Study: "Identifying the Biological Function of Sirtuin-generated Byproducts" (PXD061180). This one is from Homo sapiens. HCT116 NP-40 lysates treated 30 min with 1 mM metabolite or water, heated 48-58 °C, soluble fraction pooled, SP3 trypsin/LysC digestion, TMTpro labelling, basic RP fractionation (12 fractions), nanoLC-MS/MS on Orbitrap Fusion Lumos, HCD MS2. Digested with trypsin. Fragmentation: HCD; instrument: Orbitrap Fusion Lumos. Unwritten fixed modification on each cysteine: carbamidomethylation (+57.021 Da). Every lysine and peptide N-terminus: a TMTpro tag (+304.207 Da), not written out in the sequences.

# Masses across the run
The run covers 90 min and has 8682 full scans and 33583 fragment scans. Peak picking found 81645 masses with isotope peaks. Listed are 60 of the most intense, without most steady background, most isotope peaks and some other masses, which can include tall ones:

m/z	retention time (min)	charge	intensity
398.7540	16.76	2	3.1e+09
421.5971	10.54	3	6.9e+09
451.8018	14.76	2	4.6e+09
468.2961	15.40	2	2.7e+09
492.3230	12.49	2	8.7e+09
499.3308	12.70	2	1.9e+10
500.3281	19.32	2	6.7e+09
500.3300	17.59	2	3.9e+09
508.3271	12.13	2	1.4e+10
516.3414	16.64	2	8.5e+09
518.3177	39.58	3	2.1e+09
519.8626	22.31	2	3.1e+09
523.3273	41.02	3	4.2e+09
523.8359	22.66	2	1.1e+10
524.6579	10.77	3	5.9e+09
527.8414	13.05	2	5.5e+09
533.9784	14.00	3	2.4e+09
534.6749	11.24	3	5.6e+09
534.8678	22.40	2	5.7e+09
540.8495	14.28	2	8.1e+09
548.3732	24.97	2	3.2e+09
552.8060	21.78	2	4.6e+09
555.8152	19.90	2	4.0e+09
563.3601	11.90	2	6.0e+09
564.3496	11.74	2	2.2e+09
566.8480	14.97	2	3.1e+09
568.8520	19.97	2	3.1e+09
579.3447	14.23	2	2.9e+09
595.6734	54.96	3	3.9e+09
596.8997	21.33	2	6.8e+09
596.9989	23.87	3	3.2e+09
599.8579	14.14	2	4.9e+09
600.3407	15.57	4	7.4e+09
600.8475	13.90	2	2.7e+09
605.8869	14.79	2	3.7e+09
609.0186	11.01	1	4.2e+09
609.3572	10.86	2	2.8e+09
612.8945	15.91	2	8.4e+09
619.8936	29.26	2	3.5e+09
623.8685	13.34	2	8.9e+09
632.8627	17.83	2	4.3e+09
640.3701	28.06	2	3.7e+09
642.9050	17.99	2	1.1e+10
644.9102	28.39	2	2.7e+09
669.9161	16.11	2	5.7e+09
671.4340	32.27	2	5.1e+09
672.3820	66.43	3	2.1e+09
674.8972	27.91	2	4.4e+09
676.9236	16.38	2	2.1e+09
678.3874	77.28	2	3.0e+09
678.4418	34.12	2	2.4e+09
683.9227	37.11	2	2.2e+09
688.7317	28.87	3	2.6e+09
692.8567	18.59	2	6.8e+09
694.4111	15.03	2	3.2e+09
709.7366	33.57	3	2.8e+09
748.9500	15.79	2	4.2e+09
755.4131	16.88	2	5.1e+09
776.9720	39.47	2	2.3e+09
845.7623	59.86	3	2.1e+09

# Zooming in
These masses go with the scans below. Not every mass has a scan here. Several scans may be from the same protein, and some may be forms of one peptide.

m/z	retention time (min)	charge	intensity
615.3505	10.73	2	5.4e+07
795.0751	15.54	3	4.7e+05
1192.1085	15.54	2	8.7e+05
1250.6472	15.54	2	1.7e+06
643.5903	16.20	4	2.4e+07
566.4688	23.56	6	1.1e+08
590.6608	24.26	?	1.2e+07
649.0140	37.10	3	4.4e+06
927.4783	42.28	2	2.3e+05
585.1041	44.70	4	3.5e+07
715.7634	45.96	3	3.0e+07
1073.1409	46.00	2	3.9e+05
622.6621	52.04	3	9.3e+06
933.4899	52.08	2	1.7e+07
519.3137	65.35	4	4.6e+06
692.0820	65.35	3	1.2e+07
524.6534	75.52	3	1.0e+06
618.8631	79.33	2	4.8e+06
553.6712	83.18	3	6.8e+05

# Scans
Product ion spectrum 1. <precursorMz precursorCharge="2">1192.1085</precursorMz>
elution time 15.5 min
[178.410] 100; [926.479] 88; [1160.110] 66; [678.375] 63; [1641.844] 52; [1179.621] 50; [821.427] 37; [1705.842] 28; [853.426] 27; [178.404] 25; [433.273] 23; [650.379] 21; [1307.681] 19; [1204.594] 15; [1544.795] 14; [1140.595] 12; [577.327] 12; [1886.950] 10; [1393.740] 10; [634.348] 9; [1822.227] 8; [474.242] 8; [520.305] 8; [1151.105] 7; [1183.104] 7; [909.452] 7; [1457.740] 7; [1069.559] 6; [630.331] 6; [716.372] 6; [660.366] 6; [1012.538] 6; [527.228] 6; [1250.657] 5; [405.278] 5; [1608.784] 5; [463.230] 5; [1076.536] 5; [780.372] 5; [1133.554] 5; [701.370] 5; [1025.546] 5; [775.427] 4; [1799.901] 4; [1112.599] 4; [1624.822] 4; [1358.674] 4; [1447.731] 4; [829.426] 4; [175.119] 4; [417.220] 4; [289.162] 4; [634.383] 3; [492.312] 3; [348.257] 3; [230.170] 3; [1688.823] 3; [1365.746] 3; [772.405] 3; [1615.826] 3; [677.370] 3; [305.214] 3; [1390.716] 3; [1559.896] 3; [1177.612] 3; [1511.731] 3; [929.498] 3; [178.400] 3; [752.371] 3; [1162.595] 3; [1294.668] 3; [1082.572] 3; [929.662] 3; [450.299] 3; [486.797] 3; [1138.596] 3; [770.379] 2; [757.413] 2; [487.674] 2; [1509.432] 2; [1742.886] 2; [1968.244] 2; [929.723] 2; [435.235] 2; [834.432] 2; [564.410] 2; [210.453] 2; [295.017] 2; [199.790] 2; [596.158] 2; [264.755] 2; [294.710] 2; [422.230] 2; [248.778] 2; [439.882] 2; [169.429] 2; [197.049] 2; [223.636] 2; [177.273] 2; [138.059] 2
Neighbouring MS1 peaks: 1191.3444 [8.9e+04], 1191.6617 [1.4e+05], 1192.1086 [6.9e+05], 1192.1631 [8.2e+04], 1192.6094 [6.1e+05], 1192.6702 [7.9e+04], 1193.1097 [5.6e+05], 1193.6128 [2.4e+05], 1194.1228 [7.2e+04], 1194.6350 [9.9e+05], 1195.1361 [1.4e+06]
Peaks accounted for: y(1) +R (175.119), y(3) +GG (289.162), y(5) +GA (417.220), y(6) +G (474.242), y(8) +GV (630.331), y(9) +A (701.370), y(10) +A (772.405), y(11) +G (829.426), y(12) +P (926.479), y(13) +V (1025.546), y(14) +G (1082.572), y(15) +P (1179.621), y(16) +A (1250.657), y(17) +G (1307.681), y(19) +GM(ox) (1511.731), y(20) +P (1608.784), y(21) +P (1705.842), y(21)(2+) (853.426), b(1) +Q (433.273), b(2) +S (520.305), b(3) +G (577.327), b(4) +T (678.375), b(5) +P (775.427), b(7) +PG (929.498), b(8) +M(ox) (1076.536), b(9) +G (1133.554), b(10) +A (1204.594), b(12) +PG (1358.674), b(13) +V (1457.740), y(12)-NH3 (909.452), y(15)-NH3 (1162.595), y(18)-CH4SO (1390.716), y(19)-CH4SO (1447.731), y(20)-CH4SO (1544.795), y(21)-CH4SO (1641.844), y(21)-NH3 (1688.823), y(21)-CH4SO(2+) (821.427), y(22)-CH4SO (1742.886), y(24)-CH4SO (1886.950), b(4)-H2O (660.366), b(5)-H2O (757.413), b(8)-CH4SO (1012.538), b(9)-CH4SO (1069.559), b(10)-CH4SO (1140.595), b(12)-CH4SO (1294.668), b(13)-CH4SO (1393.740), a(1) (405.278), a(2) (492.312), a(4) (650.379), parent-CH4SO(2+) (1160.110), parent-H2O(2+) (1183.104), int PPGM(ox)GA (527.228), intact tag (305.214)
Proposed peptide: QSGTPPGM(ox)GAPGVPGAAGVGGAGGR
Assignment confidence: firm
Protein: RAB11-binding protein RELCH (RELCH, Q9P260)

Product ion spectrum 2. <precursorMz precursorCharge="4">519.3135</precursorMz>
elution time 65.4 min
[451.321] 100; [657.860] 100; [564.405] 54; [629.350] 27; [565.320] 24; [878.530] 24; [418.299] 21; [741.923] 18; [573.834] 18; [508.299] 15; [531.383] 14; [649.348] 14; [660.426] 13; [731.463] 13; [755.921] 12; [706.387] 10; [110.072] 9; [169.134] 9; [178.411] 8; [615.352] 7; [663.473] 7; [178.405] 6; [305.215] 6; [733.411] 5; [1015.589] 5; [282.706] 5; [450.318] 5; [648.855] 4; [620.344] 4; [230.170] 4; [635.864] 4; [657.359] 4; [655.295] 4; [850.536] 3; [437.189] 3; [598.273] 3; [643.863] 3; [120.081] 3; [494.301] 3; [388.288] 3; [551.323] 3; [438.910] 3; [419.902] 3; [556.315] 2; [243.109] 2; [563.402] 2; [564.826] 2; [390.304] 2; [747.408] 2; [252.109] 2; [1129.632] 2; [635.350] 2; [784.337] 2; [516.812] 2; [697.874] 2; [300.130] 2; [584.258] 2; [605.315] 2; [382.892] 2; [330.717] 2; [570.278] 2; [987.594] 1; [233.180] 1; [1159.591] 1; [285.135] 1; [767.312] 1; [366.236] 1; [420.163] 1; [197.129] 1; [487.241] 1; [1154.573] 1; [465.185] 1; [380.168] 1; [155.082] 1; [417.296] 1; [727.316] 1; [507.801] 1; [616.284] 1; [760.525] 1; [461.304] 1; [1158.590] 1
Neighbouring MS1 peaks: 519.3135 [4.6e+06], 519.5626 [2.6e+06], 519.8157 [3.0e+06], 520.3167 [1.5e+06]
Peaks accounted for: y(1) +K (451.321), y(2) +I (564.405), y(2)(2+) (282.706), y(3) +V (663.473), y(4) +P (760.525), b(1) +L (418.299), b(2) +L (531.383), b(3) +E (660.426), b(4) +A (731.463), b(5) +F (878.530), b(6) +H (1015.589), b(6)(2+) (508.299), b(7) +N (1129.632), b(7)(2+) (565.320), b(8)(2+) +Q (629.350), b(9)(2+) +G (657.860), b(10)(2+) +P (706.387), b(11)(2+) +V (755.921), b(7)-H2O(2+) (556.315), b(8)-H2O(2+) (620.344), b(9)-H2O(2+) (648.855), b(9)-NH3(2+) (649.348), b(10)-NH3(2+) (697.874), b(11)-NH3(2+) (747.408), a(1) (390.304), a(5) (850.536), a(6) (987.594), int GP (155.082), int PV-CO (169.134), int PV (197.129), int NQ (243.109), int HN (252.109), int FH (285.135), int NQG (300.130), int HNQ (380.168), int HNQG (437.189), immonium H (110.072), immonium F (120.081), intact tag (305.215)
Proposed peptide: LLEAFHNQGPVIK
Assignment confidence: firm
Protein: Small ribosomal subunit protein uS7m (MRPS7, Q9Y2R9)

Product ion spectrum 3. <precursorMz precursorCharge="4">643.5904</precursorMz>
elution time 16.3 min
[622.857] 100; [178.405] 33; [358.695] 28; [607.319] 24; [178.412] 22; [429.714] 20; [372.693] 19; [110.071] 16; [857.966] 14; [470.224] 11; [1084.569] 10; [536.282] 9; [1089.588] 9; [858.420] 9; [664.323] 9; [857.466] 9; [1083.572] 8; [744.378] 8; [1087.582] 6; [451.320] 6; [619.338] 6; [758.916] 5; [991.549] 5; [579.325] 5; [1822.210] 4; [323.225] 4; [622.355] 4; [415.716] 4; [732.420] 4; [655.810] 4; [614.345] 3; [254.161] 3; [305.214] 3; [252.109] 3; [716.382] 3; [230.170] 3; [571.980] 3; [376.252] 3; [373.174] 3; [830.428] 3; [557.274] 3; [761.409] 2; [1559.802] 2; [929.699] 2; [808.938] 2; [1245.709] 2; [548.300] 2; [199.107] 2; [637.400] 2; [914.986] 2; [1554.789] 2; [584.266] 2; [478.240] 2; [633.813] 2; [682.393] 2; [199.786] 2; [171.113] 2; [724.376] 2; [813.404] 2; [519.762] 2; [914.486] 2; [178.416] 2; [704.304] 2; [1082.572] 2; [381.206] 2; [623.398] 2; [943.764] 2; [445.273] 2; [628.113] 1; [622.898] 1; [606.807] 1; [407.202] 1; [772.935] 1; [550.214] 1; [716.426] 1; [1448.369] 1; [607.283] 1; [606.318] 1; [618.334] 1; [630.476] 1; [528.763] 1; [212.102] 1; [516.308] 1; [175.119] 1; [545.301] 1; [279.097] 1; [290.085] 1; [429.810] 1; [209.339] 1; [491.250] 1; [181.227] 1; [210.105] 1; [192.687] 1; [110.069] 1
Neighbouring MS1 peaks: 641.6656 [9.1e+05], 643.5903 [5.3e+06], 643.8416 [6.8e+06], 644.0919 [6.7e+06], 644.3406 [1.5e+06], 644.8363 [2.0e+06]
Peaks accounted for: y(1) +K (451.320), y(2) +W (637.400), y(5) +PEQ (991.549), y(7)(2+) +PR (622.857), y(11)(2+) (808.938), y(12)(2+) +P (857.466), y(12)(3+) (571.980), y(13)(2+) +N (914.486), b(1) +A (376.252), b(2) +C (536.282), b(3) +A (607.319), b(4) +H (744.378), b(4)(2+) (372.693), b(5) +N (858.420), b(5)(2+) (429.714), b(6)(2+) +P (478.240), b(7)(2+) +T (528.763), b(8)(2+) +G (557.274), b(9)(2+) +V (606.807), b(10)(2+) +D (664.323), y(7)-NH3(2+) (614.345), b(7)-H2O(2+) (519.762), b(10)-NH3(2+) (655.810), b(13)-H2O(2+) (830.428), a(3) (579.325), a(4) (716.382), int PT-CO (171.113), int PT (199.107), int NP (212.102), int HN (252.109), int PR (254.161), int TGVD (373.174), int PTGVD (470.224), immonium H (110.071), intact tag (305.214), y(12)(2+) M+1 (857.966), y(13)(2+) M+1 (914.986)
Proposed peptide: ACAHNPTGVDPRPEQWK
Assignment confidence: firm
Protein: Aspartate aminotransferase, mitochondrial (GOT2, P00505)

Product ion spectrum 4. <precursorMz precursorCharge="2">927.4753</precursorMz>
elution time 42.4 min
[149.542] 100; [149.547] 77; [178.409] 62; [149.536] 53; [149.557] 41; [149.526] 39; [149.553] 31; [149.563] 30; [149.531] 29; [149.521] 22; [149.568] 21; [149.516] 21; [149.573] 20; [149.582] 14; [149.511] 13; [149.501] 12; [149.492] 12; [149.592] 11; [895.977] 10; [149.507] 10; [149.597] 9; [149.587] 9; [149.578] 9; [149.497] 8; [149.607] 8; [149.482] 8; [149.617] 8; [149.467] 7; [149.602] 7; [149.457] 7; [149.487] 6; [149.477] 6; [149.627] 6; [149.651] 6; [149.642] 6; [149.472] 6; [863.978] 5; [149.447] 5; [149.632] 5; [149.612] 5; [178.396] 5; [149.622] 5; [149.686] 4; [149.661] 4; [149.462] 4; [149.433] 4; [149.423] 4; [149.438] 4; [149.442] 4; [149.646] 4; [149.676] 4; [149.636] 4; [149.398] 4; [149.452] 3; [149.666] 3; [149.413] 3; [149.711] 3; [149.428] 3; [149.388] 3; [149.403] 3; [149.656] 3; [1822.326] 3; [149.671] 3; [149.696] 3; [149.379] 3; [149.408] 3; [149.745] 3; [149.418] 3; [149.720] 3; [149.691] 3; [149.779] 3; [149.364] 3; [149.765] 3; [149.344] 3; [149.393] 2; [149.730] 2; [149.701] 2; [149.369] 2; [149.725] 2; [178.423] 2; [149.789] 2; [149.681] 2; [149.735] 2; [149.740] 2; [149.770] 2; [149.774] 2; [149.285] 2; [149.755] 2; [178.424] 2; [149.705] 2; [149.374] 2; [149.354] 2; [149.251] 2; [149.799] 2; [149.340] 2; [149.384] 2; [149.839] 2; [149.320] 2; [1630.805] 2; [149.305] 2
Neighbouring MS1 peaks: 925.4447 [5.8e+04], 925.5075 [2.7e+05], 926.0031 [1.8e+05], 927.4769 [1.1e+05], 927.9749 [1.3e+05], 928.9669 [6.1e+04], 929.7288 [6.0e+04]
Peaks accounted for: none made
Proposed peptide: no reliable match

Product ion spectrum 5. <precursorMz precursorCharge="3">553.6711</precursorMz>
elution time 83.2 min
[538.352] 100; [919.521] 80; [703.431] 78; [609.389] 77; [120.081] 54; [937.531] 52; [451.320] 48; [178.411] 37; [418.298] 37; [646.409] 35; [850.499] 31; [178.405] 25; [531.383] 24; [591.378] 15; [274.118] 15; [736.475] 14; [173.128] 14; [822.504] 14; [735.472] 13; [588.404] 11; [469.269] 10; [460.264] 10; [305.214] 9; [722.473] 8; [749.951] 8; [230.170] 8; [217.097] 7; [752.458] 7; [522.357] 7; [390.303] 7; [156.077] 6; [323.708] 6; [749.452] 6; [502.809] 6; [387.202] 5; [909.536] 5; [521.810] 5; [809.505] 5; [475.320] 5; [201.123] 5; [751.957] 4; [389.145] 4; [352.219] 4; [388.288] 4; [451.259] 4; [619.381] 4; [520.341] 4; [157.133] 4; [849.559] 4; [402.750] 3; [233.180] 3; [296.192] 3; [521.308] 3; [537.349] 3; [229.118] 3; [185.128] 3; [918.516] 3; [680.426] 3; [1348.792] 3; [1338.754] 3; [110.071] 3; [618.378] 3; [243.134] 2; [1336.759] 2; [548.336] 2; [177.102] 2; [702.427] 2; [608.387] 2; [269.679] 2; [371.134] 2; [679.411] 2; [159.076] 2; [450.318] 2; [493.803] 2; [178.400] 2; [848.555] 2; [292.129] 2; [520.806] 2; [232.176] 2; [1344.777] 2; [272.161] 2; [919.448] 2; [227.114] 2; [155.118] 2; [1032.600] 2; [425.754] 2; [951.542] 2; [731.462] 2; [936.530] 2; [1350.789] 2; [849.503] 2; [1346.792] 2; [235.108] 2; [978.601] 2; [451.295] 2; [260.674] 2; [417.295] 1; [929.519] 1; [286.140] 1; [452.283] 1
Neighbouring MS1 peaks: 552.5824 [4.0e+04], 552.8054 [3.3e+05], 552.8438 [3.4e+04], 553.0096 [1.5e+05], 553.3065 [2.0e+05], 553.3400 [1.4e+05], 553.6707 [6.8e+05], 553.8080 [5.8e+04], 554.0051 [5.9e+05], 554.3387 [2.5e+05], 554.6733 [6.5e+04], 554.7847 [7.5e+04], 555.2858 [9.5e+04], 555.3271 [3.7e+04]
Peaks accounted for: y(1) +K (451.320), y(2) +S (538.352), y(2)(2+) (269.679), y(3) +A (609.389), y(4) +L (722.473), y(5) +S (809.505), b(1) +I (418.298), b(2) +L (531.383), b(3) +D (646.409), b(4) +G (703.431), b(5) +F (850.499), b(6) +S (937.531), y(2)-H2O (520.341), y(2)-H2O(2+) (260.674), y(3)-H2O (591.378), y(3)-H2O(2+) (296.192), b(6)-H2O (919.521), b(7)-H2O (1032.600), a(1) (390.303), a(5) (822.504), a(6) (909.536), int LA-CO (157.133), int AS (159.076), int SL-CO (173.128), int LA (185.128), int SL (201.123), int FS-H2O (217.097), int LD (229.118), int FS (235.108), int SLA (272.161), int GFS-H2O (274.118), int LDG (286.140), int GFS (292.129), immonium F (120.081), intact tag (305.214)
Proposed peptide: ILDGFSLASK
Assignment confidence: firm
Protein: G patch domain-containing protein 1 (GPATCH1, Q9BRR8)

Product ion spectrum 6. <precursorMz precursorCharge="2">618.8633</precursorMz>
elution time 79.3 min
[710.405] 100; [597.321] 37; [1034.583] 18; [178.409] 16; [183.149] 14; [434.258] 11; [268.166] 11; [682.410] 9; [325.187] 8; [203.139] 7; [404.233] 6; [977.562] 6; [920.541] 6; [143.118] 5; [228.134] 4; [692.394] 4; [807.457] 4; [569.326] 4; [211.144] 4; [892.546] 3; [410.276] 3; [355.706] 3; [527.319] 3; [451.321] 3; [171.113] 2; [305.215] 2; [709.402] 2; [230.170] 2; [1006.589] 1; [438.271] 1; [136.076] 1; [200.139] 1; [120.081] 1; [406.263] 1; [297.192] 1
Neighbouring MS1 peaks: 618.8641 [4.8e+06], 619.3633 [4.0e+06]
Peaks accounted for: y(2) +LA (203.139), y(6) (527.319), b(1) +E (434.258), b(2) +Y (597.321), b(3) +L (710.405), b(4) +P (807.457), b(5) +I (920.541), b(6) +G (977.562), b(7) +G (1034.583), b(3)-H2O (692.394), a(1) (406.263), a(2) (569.326), a(3) (682.410), a(5) (892.546), a(7) (1006.589), int IG-CO (143.118), int IG (171.113), int LP-CO (183.149), int LP (211.144), int IGG (228.134), int PIG (268.166), int PIGG (325.187), int PIGGL (438.271), immonium Y (136.076), intact tag (305.215)
Proposed peptide: EYLPIGGLA
Assignment confidence: firm
Protein: Aspartate aminotransferase, mitochondrial (GOT2, P00505)

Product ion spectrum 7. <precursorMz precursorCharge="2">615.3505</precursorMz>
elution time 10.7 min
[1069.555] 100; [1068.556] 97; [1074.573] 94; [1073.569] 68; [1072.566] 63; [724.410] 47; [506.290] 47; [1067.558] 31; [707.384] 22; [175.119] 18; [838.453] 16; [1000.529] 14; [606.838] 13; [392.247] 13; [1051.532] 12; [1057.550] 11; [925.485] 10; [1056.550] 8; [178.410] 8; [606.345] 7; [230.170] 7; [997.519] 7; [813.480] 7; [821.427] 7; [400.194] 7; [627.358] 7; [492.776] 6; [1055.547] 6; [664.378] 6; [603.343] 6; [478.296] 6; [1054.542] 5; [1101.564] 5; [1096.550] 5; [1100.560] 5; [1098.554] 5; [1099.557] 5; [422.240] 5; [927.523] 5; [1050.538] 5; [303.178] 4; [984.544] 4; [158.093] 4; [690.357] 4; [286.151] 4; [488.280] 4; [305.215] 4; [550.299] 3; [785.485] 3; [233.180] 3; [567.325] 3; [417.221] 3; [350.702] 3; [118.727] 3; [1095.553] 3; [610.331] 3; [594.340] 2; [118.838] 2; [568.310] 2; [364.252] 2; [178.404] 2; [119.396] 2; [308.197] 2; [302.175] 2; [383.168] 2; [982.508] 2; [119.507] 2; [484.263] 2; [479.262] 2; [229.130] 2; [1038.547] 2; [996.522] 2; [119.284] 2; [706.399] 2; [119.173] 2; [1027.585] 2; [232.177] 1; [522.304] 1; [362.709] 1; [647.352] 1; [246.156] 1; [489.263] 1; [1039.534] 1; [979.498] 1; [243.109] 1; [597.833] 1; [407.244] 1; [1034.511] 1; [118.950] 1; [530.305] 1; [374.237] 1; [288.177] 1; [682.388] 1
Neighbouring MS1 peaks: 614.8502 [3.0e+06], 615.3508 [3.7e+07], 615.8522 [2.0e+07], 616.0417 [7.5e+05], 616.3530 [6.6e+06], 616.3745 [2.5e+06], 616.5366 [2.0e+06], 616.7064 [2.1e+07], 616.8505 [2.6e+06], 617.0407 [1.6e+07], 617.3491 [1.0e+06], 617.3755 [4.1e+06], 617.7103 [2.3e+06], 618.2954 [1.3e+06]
Peaks accounted for: y(1) +R (175.119), y(2) +A (246.156), y(3) +G (303.178), y(4) +N (417.221), y(5) +L (530.305), y(6) +P (627.358), y(7) +P (724.410), y(7)(2+) (362.709), y(8) +N (838.453), b(1) +S (392.247), b(2) +N (506.290), b(3) +P (603.343), b(5) +PL (813.480), b(6) +N (927.523), b(7) +G (984.544), y(1)-NH3 (158.093), y(2)-NH3 (229.130), y(3)-NH3 (286.151), y(4)-NH3 (400.194), y(6)-NH3 (610.331), y(7)-NH3 (707.384), y(8)-NH3 (821.427), b(2)-H2O (488.280), b(2)-NH3 (489.263), b(4)-H2O (682.388), b(8)-NH3 (1038.547), a(1) (364.252), a(2) (478.296), a(5) (785.485), parent-H2O(2+) (606.345), parent-NH3(2+) (606.838), int NGA (243.109), int PPL (308.197), int NPPL (422.240), int PPLNG (479.262), int PPLNGA (550.299), intact tag (305.215)
Proposed peptide: SNPPLNGAR
Assignment confidence: firm
Protein: Aspartate aminotransferase, mitochondrial (GOT2, P00505)

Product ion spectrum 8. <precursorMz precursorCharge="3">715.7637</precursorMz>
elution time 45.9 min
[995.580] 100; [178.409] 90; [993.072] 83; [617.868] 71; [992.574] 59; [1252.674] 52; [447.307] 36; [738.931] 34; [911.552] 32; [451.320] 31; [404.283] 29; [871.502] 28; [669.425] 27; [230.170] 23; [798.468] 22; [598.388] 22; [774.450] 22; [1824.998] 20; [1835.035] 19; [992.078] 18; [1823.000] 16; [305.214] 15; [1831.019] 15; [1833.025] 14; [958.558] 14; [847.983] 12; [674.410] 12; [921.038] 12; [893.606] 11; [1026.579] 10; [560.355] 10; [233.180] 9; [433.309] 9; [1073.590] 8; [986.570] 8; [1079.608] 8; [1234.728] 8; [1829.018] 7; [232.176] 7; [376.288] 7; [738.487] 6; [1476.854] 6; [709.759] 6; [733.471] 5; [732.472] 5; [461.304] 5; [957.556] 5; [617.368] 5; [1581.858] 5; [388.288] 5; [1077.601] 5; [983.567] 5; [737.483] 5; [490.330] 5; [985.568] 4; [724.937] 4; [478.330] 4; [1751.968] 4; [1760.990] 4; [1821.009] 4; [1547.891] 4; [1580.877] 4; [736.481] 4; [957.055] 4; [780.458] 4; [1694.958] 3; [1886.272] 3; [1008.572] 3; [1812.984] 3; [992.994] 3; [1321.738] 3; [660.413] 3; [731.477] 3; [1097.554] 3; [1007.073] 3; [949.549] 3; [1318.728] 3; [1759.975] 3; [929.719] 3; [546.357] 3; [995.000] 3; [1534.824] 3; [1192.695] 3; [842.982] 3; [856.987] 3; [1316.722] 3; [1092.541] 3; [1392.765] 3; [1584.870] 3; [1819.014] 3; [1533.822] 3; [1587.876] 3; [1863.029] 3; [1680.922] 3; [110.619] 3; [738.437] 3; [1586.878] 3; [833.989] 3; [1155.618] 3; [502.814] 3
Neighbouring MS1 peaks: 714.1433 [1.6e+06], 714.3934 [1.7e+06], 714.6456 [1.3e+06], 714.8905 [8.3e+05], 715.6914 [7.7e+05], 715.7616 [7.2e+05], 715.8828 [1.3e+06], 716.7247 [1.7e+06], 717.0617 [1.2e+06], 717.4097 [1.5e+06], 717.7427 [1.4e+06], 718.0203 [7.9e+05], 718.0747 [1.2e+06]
Peaks accounted for: y(1) +K (451.320), y(2) +F (598.388), y(3) +A (669.425), y(4) +E (798.468), y(5) +I (911.552), y(6) +D (1026.579), y(7) +E (1155.618), y(8) +P (1252.674), y(10)(2+) +GK (871.502), b(1) +V (404.283), b(2) +G (461.304), b(3) +K (893.606), b(3)(2+) (447.307), b(5)(2+) +PE (560.355), b(6) +D (1234.728), b(6)(2+) (617.868), b(7)(2+) +I (674.410), b(8) +E (1476.854), b(8)(2+) (738.931), b(9) +A (1547.891), b(9)(2+) (774.450), b(10) +F (1694.958), b(10)(2+) (847.983), y(4)-H2O (780.458), y(6)-H2O (1008.572), y(9)-H2O(2+) (833.989), a(1) (376.288), a(2) (433.309), parent-H2O(3+) (709.759), int GK (490.330), intact tag (305.214)
Proposed peptide: VGKPEDIEAFK
Assignment confidence: firm
Protein: Dihydrolipoyllysine-residue acetyltransferase component of pyruvate dehydrogenase complex, mitochondrial (DLAT, P10515)

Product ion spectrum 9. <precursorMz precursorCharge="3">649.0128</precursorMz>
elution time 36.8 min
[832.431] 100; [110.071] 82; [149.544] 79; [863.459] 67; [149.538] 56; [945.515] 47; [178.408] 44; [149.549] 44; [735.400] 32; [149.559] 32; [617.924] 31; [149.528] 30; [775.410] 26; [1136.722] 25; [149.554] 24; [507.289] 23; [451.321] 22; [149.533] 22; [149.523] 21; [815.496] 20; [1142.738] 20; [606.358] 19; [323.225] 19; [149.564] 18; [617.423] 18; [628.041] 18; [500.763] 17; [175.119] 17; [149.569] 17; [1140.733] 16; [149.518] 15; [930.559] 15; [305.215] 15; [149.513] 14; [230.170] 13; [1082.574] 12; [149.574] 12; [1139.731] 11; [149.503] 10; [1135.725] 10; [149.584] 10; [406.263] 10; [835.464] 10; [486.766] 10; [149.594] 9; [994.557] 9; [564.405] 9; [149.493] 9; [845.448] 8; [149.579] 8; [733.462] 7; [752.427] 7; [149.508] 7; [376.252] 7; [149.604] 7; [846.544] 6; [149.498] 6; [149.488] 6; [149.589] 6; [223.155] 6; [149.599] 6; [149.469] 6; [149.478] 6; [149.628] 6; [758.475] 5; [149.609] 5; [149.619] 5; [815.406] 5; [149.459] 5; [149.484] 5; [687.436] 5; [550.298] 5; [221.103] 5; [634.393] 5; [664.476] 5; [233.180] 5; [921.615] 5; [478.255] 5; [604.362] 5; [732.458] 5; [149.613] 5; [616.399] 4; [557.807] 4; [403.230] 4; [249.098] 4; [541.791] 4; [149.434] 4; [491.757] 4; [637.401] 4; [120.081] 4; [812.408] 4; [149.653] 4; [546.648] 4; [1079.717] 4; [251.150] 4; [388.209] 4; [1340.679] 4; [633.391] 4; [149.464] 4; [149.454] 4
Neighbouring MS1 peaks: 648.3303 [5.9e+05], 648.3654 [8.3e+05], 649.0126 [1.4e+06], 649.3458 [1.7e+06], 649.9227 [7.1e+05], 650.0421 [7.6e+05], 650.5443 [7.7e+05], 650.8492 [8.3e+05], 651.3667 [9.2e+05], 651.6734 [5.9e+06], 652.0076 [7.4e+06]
Peaks accounted for: y(1) +R (175.119), y(3) +VE (403.230), y(4) +F (550.298), y(6) +PQ (775.410), y(6)(2+) (388.209), y(7) +G (832.431), y(8) +L (945.515), y(9) +H (1082.574), y(9)(2+) (541.791), b(1) +W(ox) (507.289), b(2) +V (606.358), b(3) +E (735.400), b(4) +Q (863.459), b(5)(2+) +H (500.763), y(7)-NH3 (815.406), b(4)-H2O (845.448), b(5)-H2O(2+) (491.757), a(4) (835.464), immonium H (110.071), immonium F (120.081), intact tag (305.215)
Proposed peptide: W(ox)VEQHLGPQFVER
Assignment confidence: good
Protein: 5'(3')-deoxyribonucleotidase, cytosolic type (NT5C, Q8TCD5)

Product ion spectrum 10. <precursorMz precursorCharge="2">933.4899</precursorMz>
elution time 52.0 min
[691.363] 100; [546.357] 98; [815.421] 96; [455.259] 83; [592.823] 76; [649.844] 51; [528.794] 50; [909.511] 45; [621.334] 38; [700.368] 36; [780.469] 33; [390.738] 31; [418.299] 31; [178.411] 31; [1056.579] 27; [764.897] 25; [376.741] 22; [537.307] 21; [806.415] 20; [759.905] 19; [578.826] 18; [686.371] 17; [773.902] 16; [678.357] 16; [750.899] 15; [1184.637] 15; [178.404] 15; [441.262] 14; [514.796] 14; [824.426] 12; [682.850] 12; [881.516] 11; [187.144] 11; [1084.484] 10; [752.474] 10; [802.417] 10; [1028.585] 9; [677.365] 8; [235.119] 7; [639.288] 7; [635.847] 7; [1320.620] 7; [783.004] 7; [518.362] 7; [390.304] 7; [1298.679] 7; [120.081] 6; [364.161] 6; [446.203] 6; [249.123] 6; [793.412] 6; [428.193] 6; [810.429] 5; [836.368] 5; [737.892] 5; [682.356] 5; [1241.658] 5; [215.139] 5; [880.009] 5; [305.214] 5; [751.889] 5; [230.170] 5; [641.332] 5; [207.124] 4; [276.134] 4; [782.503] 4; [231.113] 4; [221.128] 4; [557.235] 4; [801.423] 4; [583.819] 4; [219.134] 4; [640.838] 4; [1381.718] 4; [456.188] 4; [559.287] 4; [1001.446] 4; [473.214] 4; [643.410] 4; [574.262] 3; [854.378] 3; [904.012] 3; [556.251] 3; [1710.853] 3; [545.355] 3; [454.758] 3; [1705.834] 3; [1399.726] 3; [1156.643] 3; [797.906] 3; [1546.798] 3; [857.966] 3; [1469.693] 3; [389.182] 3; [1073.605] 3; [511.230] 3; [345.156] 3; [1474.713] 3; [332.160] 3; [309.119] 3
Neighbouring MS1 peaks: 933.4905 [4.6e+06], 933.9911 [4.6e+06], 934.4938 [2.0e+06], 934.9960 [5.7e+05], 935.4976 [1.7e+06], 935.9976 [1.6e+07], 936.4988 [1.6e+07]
Peaks accounted for: y(2) +IS (219.134), y(12) (1320.620), b(1) +L (418.299), b(2) +Q (546.357), b(3) +P (643.410), b(4) +H (780.469), b(5) +E (909.511), b(6) +F (1056.579), b(7) +Q (1184.637), b(7)(2+) (592.823), b(8) +G (1241.658), b(8)(2+) (621.334), b(9) +G (1298.679), b(9)(2+) (649.844), b(10) +T (1399.726), b(10)(2+) (700.368), b(11) +F (1546.798), b(11)(2+) (773.902), b(12)(2+) +T (824.426), b(7)-H2O(2+) (583.819), b(9)-H2O(2+) (640.838), b(9)-NH3(2+) (641.332), b(10)-H2O (1381.718), b(10)-H2O(2+) (691.363), b(11)-H2O(2+) (764.897), b(12)-H2O(2+) (815.421), a(1) (390.304), a(2) (518.362), a(4) (752.474), a(5) (881.516), a(6) (1028.585), a(7) (1156.643), int TI-CO (187.144), int PH-CO (207.124), int TI (215.139), int TF-CO (221.128), int TF-H2O (231.113), int PH (235.119), int TF (249.123), int FQ (276.134), int PHE (364.161), int PHEF (511.230), int PHEFQ (639.288), immonium F (120.081), intact tag (305.214)
Proposed peptide: LQPHEFQGGTFTIS
Assignment confidence: firm
Protein: Dihydrolipoyllysine-residue acetyltransferase component of pyruvate dehydrogenase complex, mitochondrial (DLAT, P10515)

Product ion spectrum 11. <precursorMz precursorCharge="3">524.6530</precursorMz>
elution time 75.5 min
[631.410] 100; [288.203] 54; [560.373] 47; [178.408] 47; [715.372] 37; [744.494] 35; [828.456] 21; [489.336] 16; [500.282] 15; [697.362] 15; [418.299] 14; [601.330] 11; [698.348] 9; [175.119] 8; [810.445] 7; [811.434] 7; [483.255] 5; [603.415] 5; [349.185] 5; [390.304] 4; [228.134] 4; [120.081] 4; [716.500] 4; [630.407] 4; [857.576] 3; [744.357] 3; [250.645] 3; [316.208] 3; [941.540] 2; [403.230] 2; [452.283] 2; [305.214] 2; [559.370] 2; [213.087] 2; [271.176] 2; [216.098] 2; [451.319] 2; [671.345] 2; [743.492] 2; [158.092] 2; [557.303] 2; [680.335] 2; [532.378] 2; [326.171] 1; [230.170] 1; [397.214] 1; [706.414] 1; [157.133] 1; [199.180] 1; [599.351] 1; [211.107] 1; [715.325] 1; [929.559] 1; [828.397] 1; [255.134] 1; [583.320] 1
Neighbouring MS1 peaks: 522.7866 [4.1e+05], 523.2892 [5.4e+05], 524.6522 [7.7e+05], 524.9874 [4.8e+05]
Peaks accounted for: y(1) +R (175.119), y(2) +L (288.203), y(3) +D (403.230), y(4) +P (500.282), y(4)(2+) (250.645), y(5) +T (601.330), y(6) +N (715.372), y(7) +L (828.456), y(8) +I (941.540), b(1) +I (418.299), b(2) +A (489.336), b(3) +A (560.373), b(4) +A (631.410), b(5) +I (744.494), b(6) +L (857.576), y(1)-NH3 (158.092), y(2)-NH3 (271.176), y(4)-NH3 (483.255), y(5)-H2O (583.320), y(6)-H2O (697.362), y(6)-NH3 (698.348), y(6)-H2O(2+) (349.185), y(7)-H2O (810.445), y(7)-NH3 (811.434), a(1) (390.304), a(3) (532.378), a(4) (603.415), a(5) (716.500), int PD (213.087), int NT (216.098), int LN (228.134), int PDL (326.171), intact tag (305.214)
Proposed peptide: IAAAILNTPDLR
Assignment confidence: firm
Protein: Aspartate aminotransferase, mitochondrial (GOT2, P00505)

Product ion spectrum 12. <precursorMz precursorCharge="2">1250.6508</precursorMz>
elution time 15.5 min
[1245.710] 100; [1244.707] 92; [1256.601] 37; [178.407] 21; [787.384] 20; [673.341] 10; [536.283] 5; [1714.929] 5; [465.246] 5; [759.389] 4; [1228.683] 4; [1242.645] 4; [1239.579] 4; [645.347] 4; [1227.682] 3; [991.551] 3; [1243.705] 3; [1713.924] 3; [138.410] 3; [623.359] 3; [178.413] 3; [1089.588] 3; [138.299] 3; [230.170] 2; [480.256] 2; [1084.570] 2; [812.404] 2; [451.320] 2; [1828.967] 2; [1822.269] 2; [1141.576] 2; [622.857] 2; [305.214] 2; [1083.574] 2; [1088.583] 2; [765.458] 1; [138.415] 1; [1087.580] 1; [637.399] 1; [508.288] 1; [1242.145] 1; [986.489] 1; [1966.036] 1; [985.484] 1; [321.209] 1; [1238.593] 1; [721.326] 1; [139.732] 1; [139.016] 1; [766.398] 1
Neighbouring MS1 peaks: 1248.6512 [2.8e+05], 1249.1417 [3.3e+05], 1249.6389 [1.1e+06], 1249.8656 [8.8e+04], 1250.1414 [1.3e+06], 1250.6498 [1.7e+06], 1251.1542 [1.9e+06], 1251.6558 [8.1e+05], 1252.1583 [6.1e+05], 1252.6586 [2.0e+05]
Compared with scan 3, this peptide measures about 71.05 Da lighter. Shared peaks include scan 3's y(1), y(2) and y(5). Shifted by that mass: scan 3's b(2) to 465.246 (b(1) here), b(3) to 536.283 (b(2) here), b(4) to 673.341 (b(3) here), b(5) to 787.384 (b(4) here).
Peaks accounted for: y(1) +K (451.320), y(2) +W (637.399), y(3) +Q (765.458), y(5) +PE (991.551), y(7) +PR (1244.707), y(12) (1713.924), b(1) +C (465.246), b(2) +A (536.283), b(3) +H (673.341), b(4) +N (787.384), b(6) +PT (985.484), b(8) +GV (1141.576), b(9) +D (1256.601), y(7)-NH3 (1227.682), b(9)-H2O (1238.593), b(9)-NH3 (1239.579), a(2) (508.288), a(3) (645.347), a(4) (759.389), parent-NH3(2+) (1242.145), int PRPE (480.256), intact tag (305.214), b(6) M+1 (986.489), y(7)-NH3 M+1 (1228.683), y(7) M+1 (1245.710), y(12) M+1 (1714.929)
Proposed peptide: CAHNPTGVDPRPEQWK
Assignment confidence: firm
Protein: Aspartate aminotransferase, mitochondrial (GOT2, P00505)

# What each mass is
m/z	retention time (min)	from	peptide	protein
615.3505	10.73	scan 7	SNPPLNGAR	GOT2
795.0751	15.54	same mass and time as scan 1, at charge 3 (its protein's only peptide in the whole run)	QSGTPPGM(ox)GAPGVPGAAGVGGAGGR	RELCH (rests on one peptide)
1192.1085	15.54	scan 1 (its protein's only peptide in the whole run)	QSGTPPGM(ox)GAPGVPGAAGVGGAGGR	RELCH (rests on one peptide)
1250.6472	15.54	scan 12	CAHNPTGVDPRPEQWK	GOT2
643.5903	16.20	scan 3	ACAHNPTGVDPRPEQWK	GOT2
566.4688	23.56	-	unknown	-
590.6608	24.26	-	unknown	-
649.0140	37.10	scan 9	W(ox)VEQHLGPQFVER	NT5C
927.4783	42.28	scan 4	unknown	-
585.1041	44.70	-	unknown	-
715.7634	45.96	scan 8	VGKPEDIEAFK	DLAT
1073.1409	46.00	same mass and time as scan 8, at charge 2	VGKPEDIEAFK	DLAT
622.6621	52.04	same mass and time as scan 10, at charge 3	LQPHEFQGGTFTIS	DLAT
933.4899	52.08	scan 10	LQPHEFQGGTFTIS	DLAT
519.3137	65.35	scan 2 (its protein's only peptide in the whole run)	LLEAFHNQGPVIK	MRPS7 (rests on one peptide)
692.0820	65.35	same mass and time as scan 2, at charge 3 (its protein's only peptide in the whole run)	LLEAFHNQGPVIK	MRPS7 (rests on one peptide)
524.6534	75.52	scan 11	IAAAILNTPDLR	GOT2
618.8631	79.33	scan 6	EYLPIGGLA	GOT2
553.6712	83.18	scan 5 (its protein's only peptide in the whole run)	ILDGFSLASK	GPATCH1 (rests on one peptide)

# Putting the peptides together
- Scans 3, 6, 7, 11 and 12: 5 peptides of Aspartate aminotransferase, mitochondrial (GOT2, P00505). These scans cover residues 95-103, 211-227 and 317-337 of its 430 residues.
- Scans 8 and 10: 2 peptides of Dihydrolipoyllysine-residue acetyltransferase component of pyruvate dehydrogenase complex, mitochondrial (DLAT, P10515). These scans cover residues 167-177 and 553-566 of its 647 residues.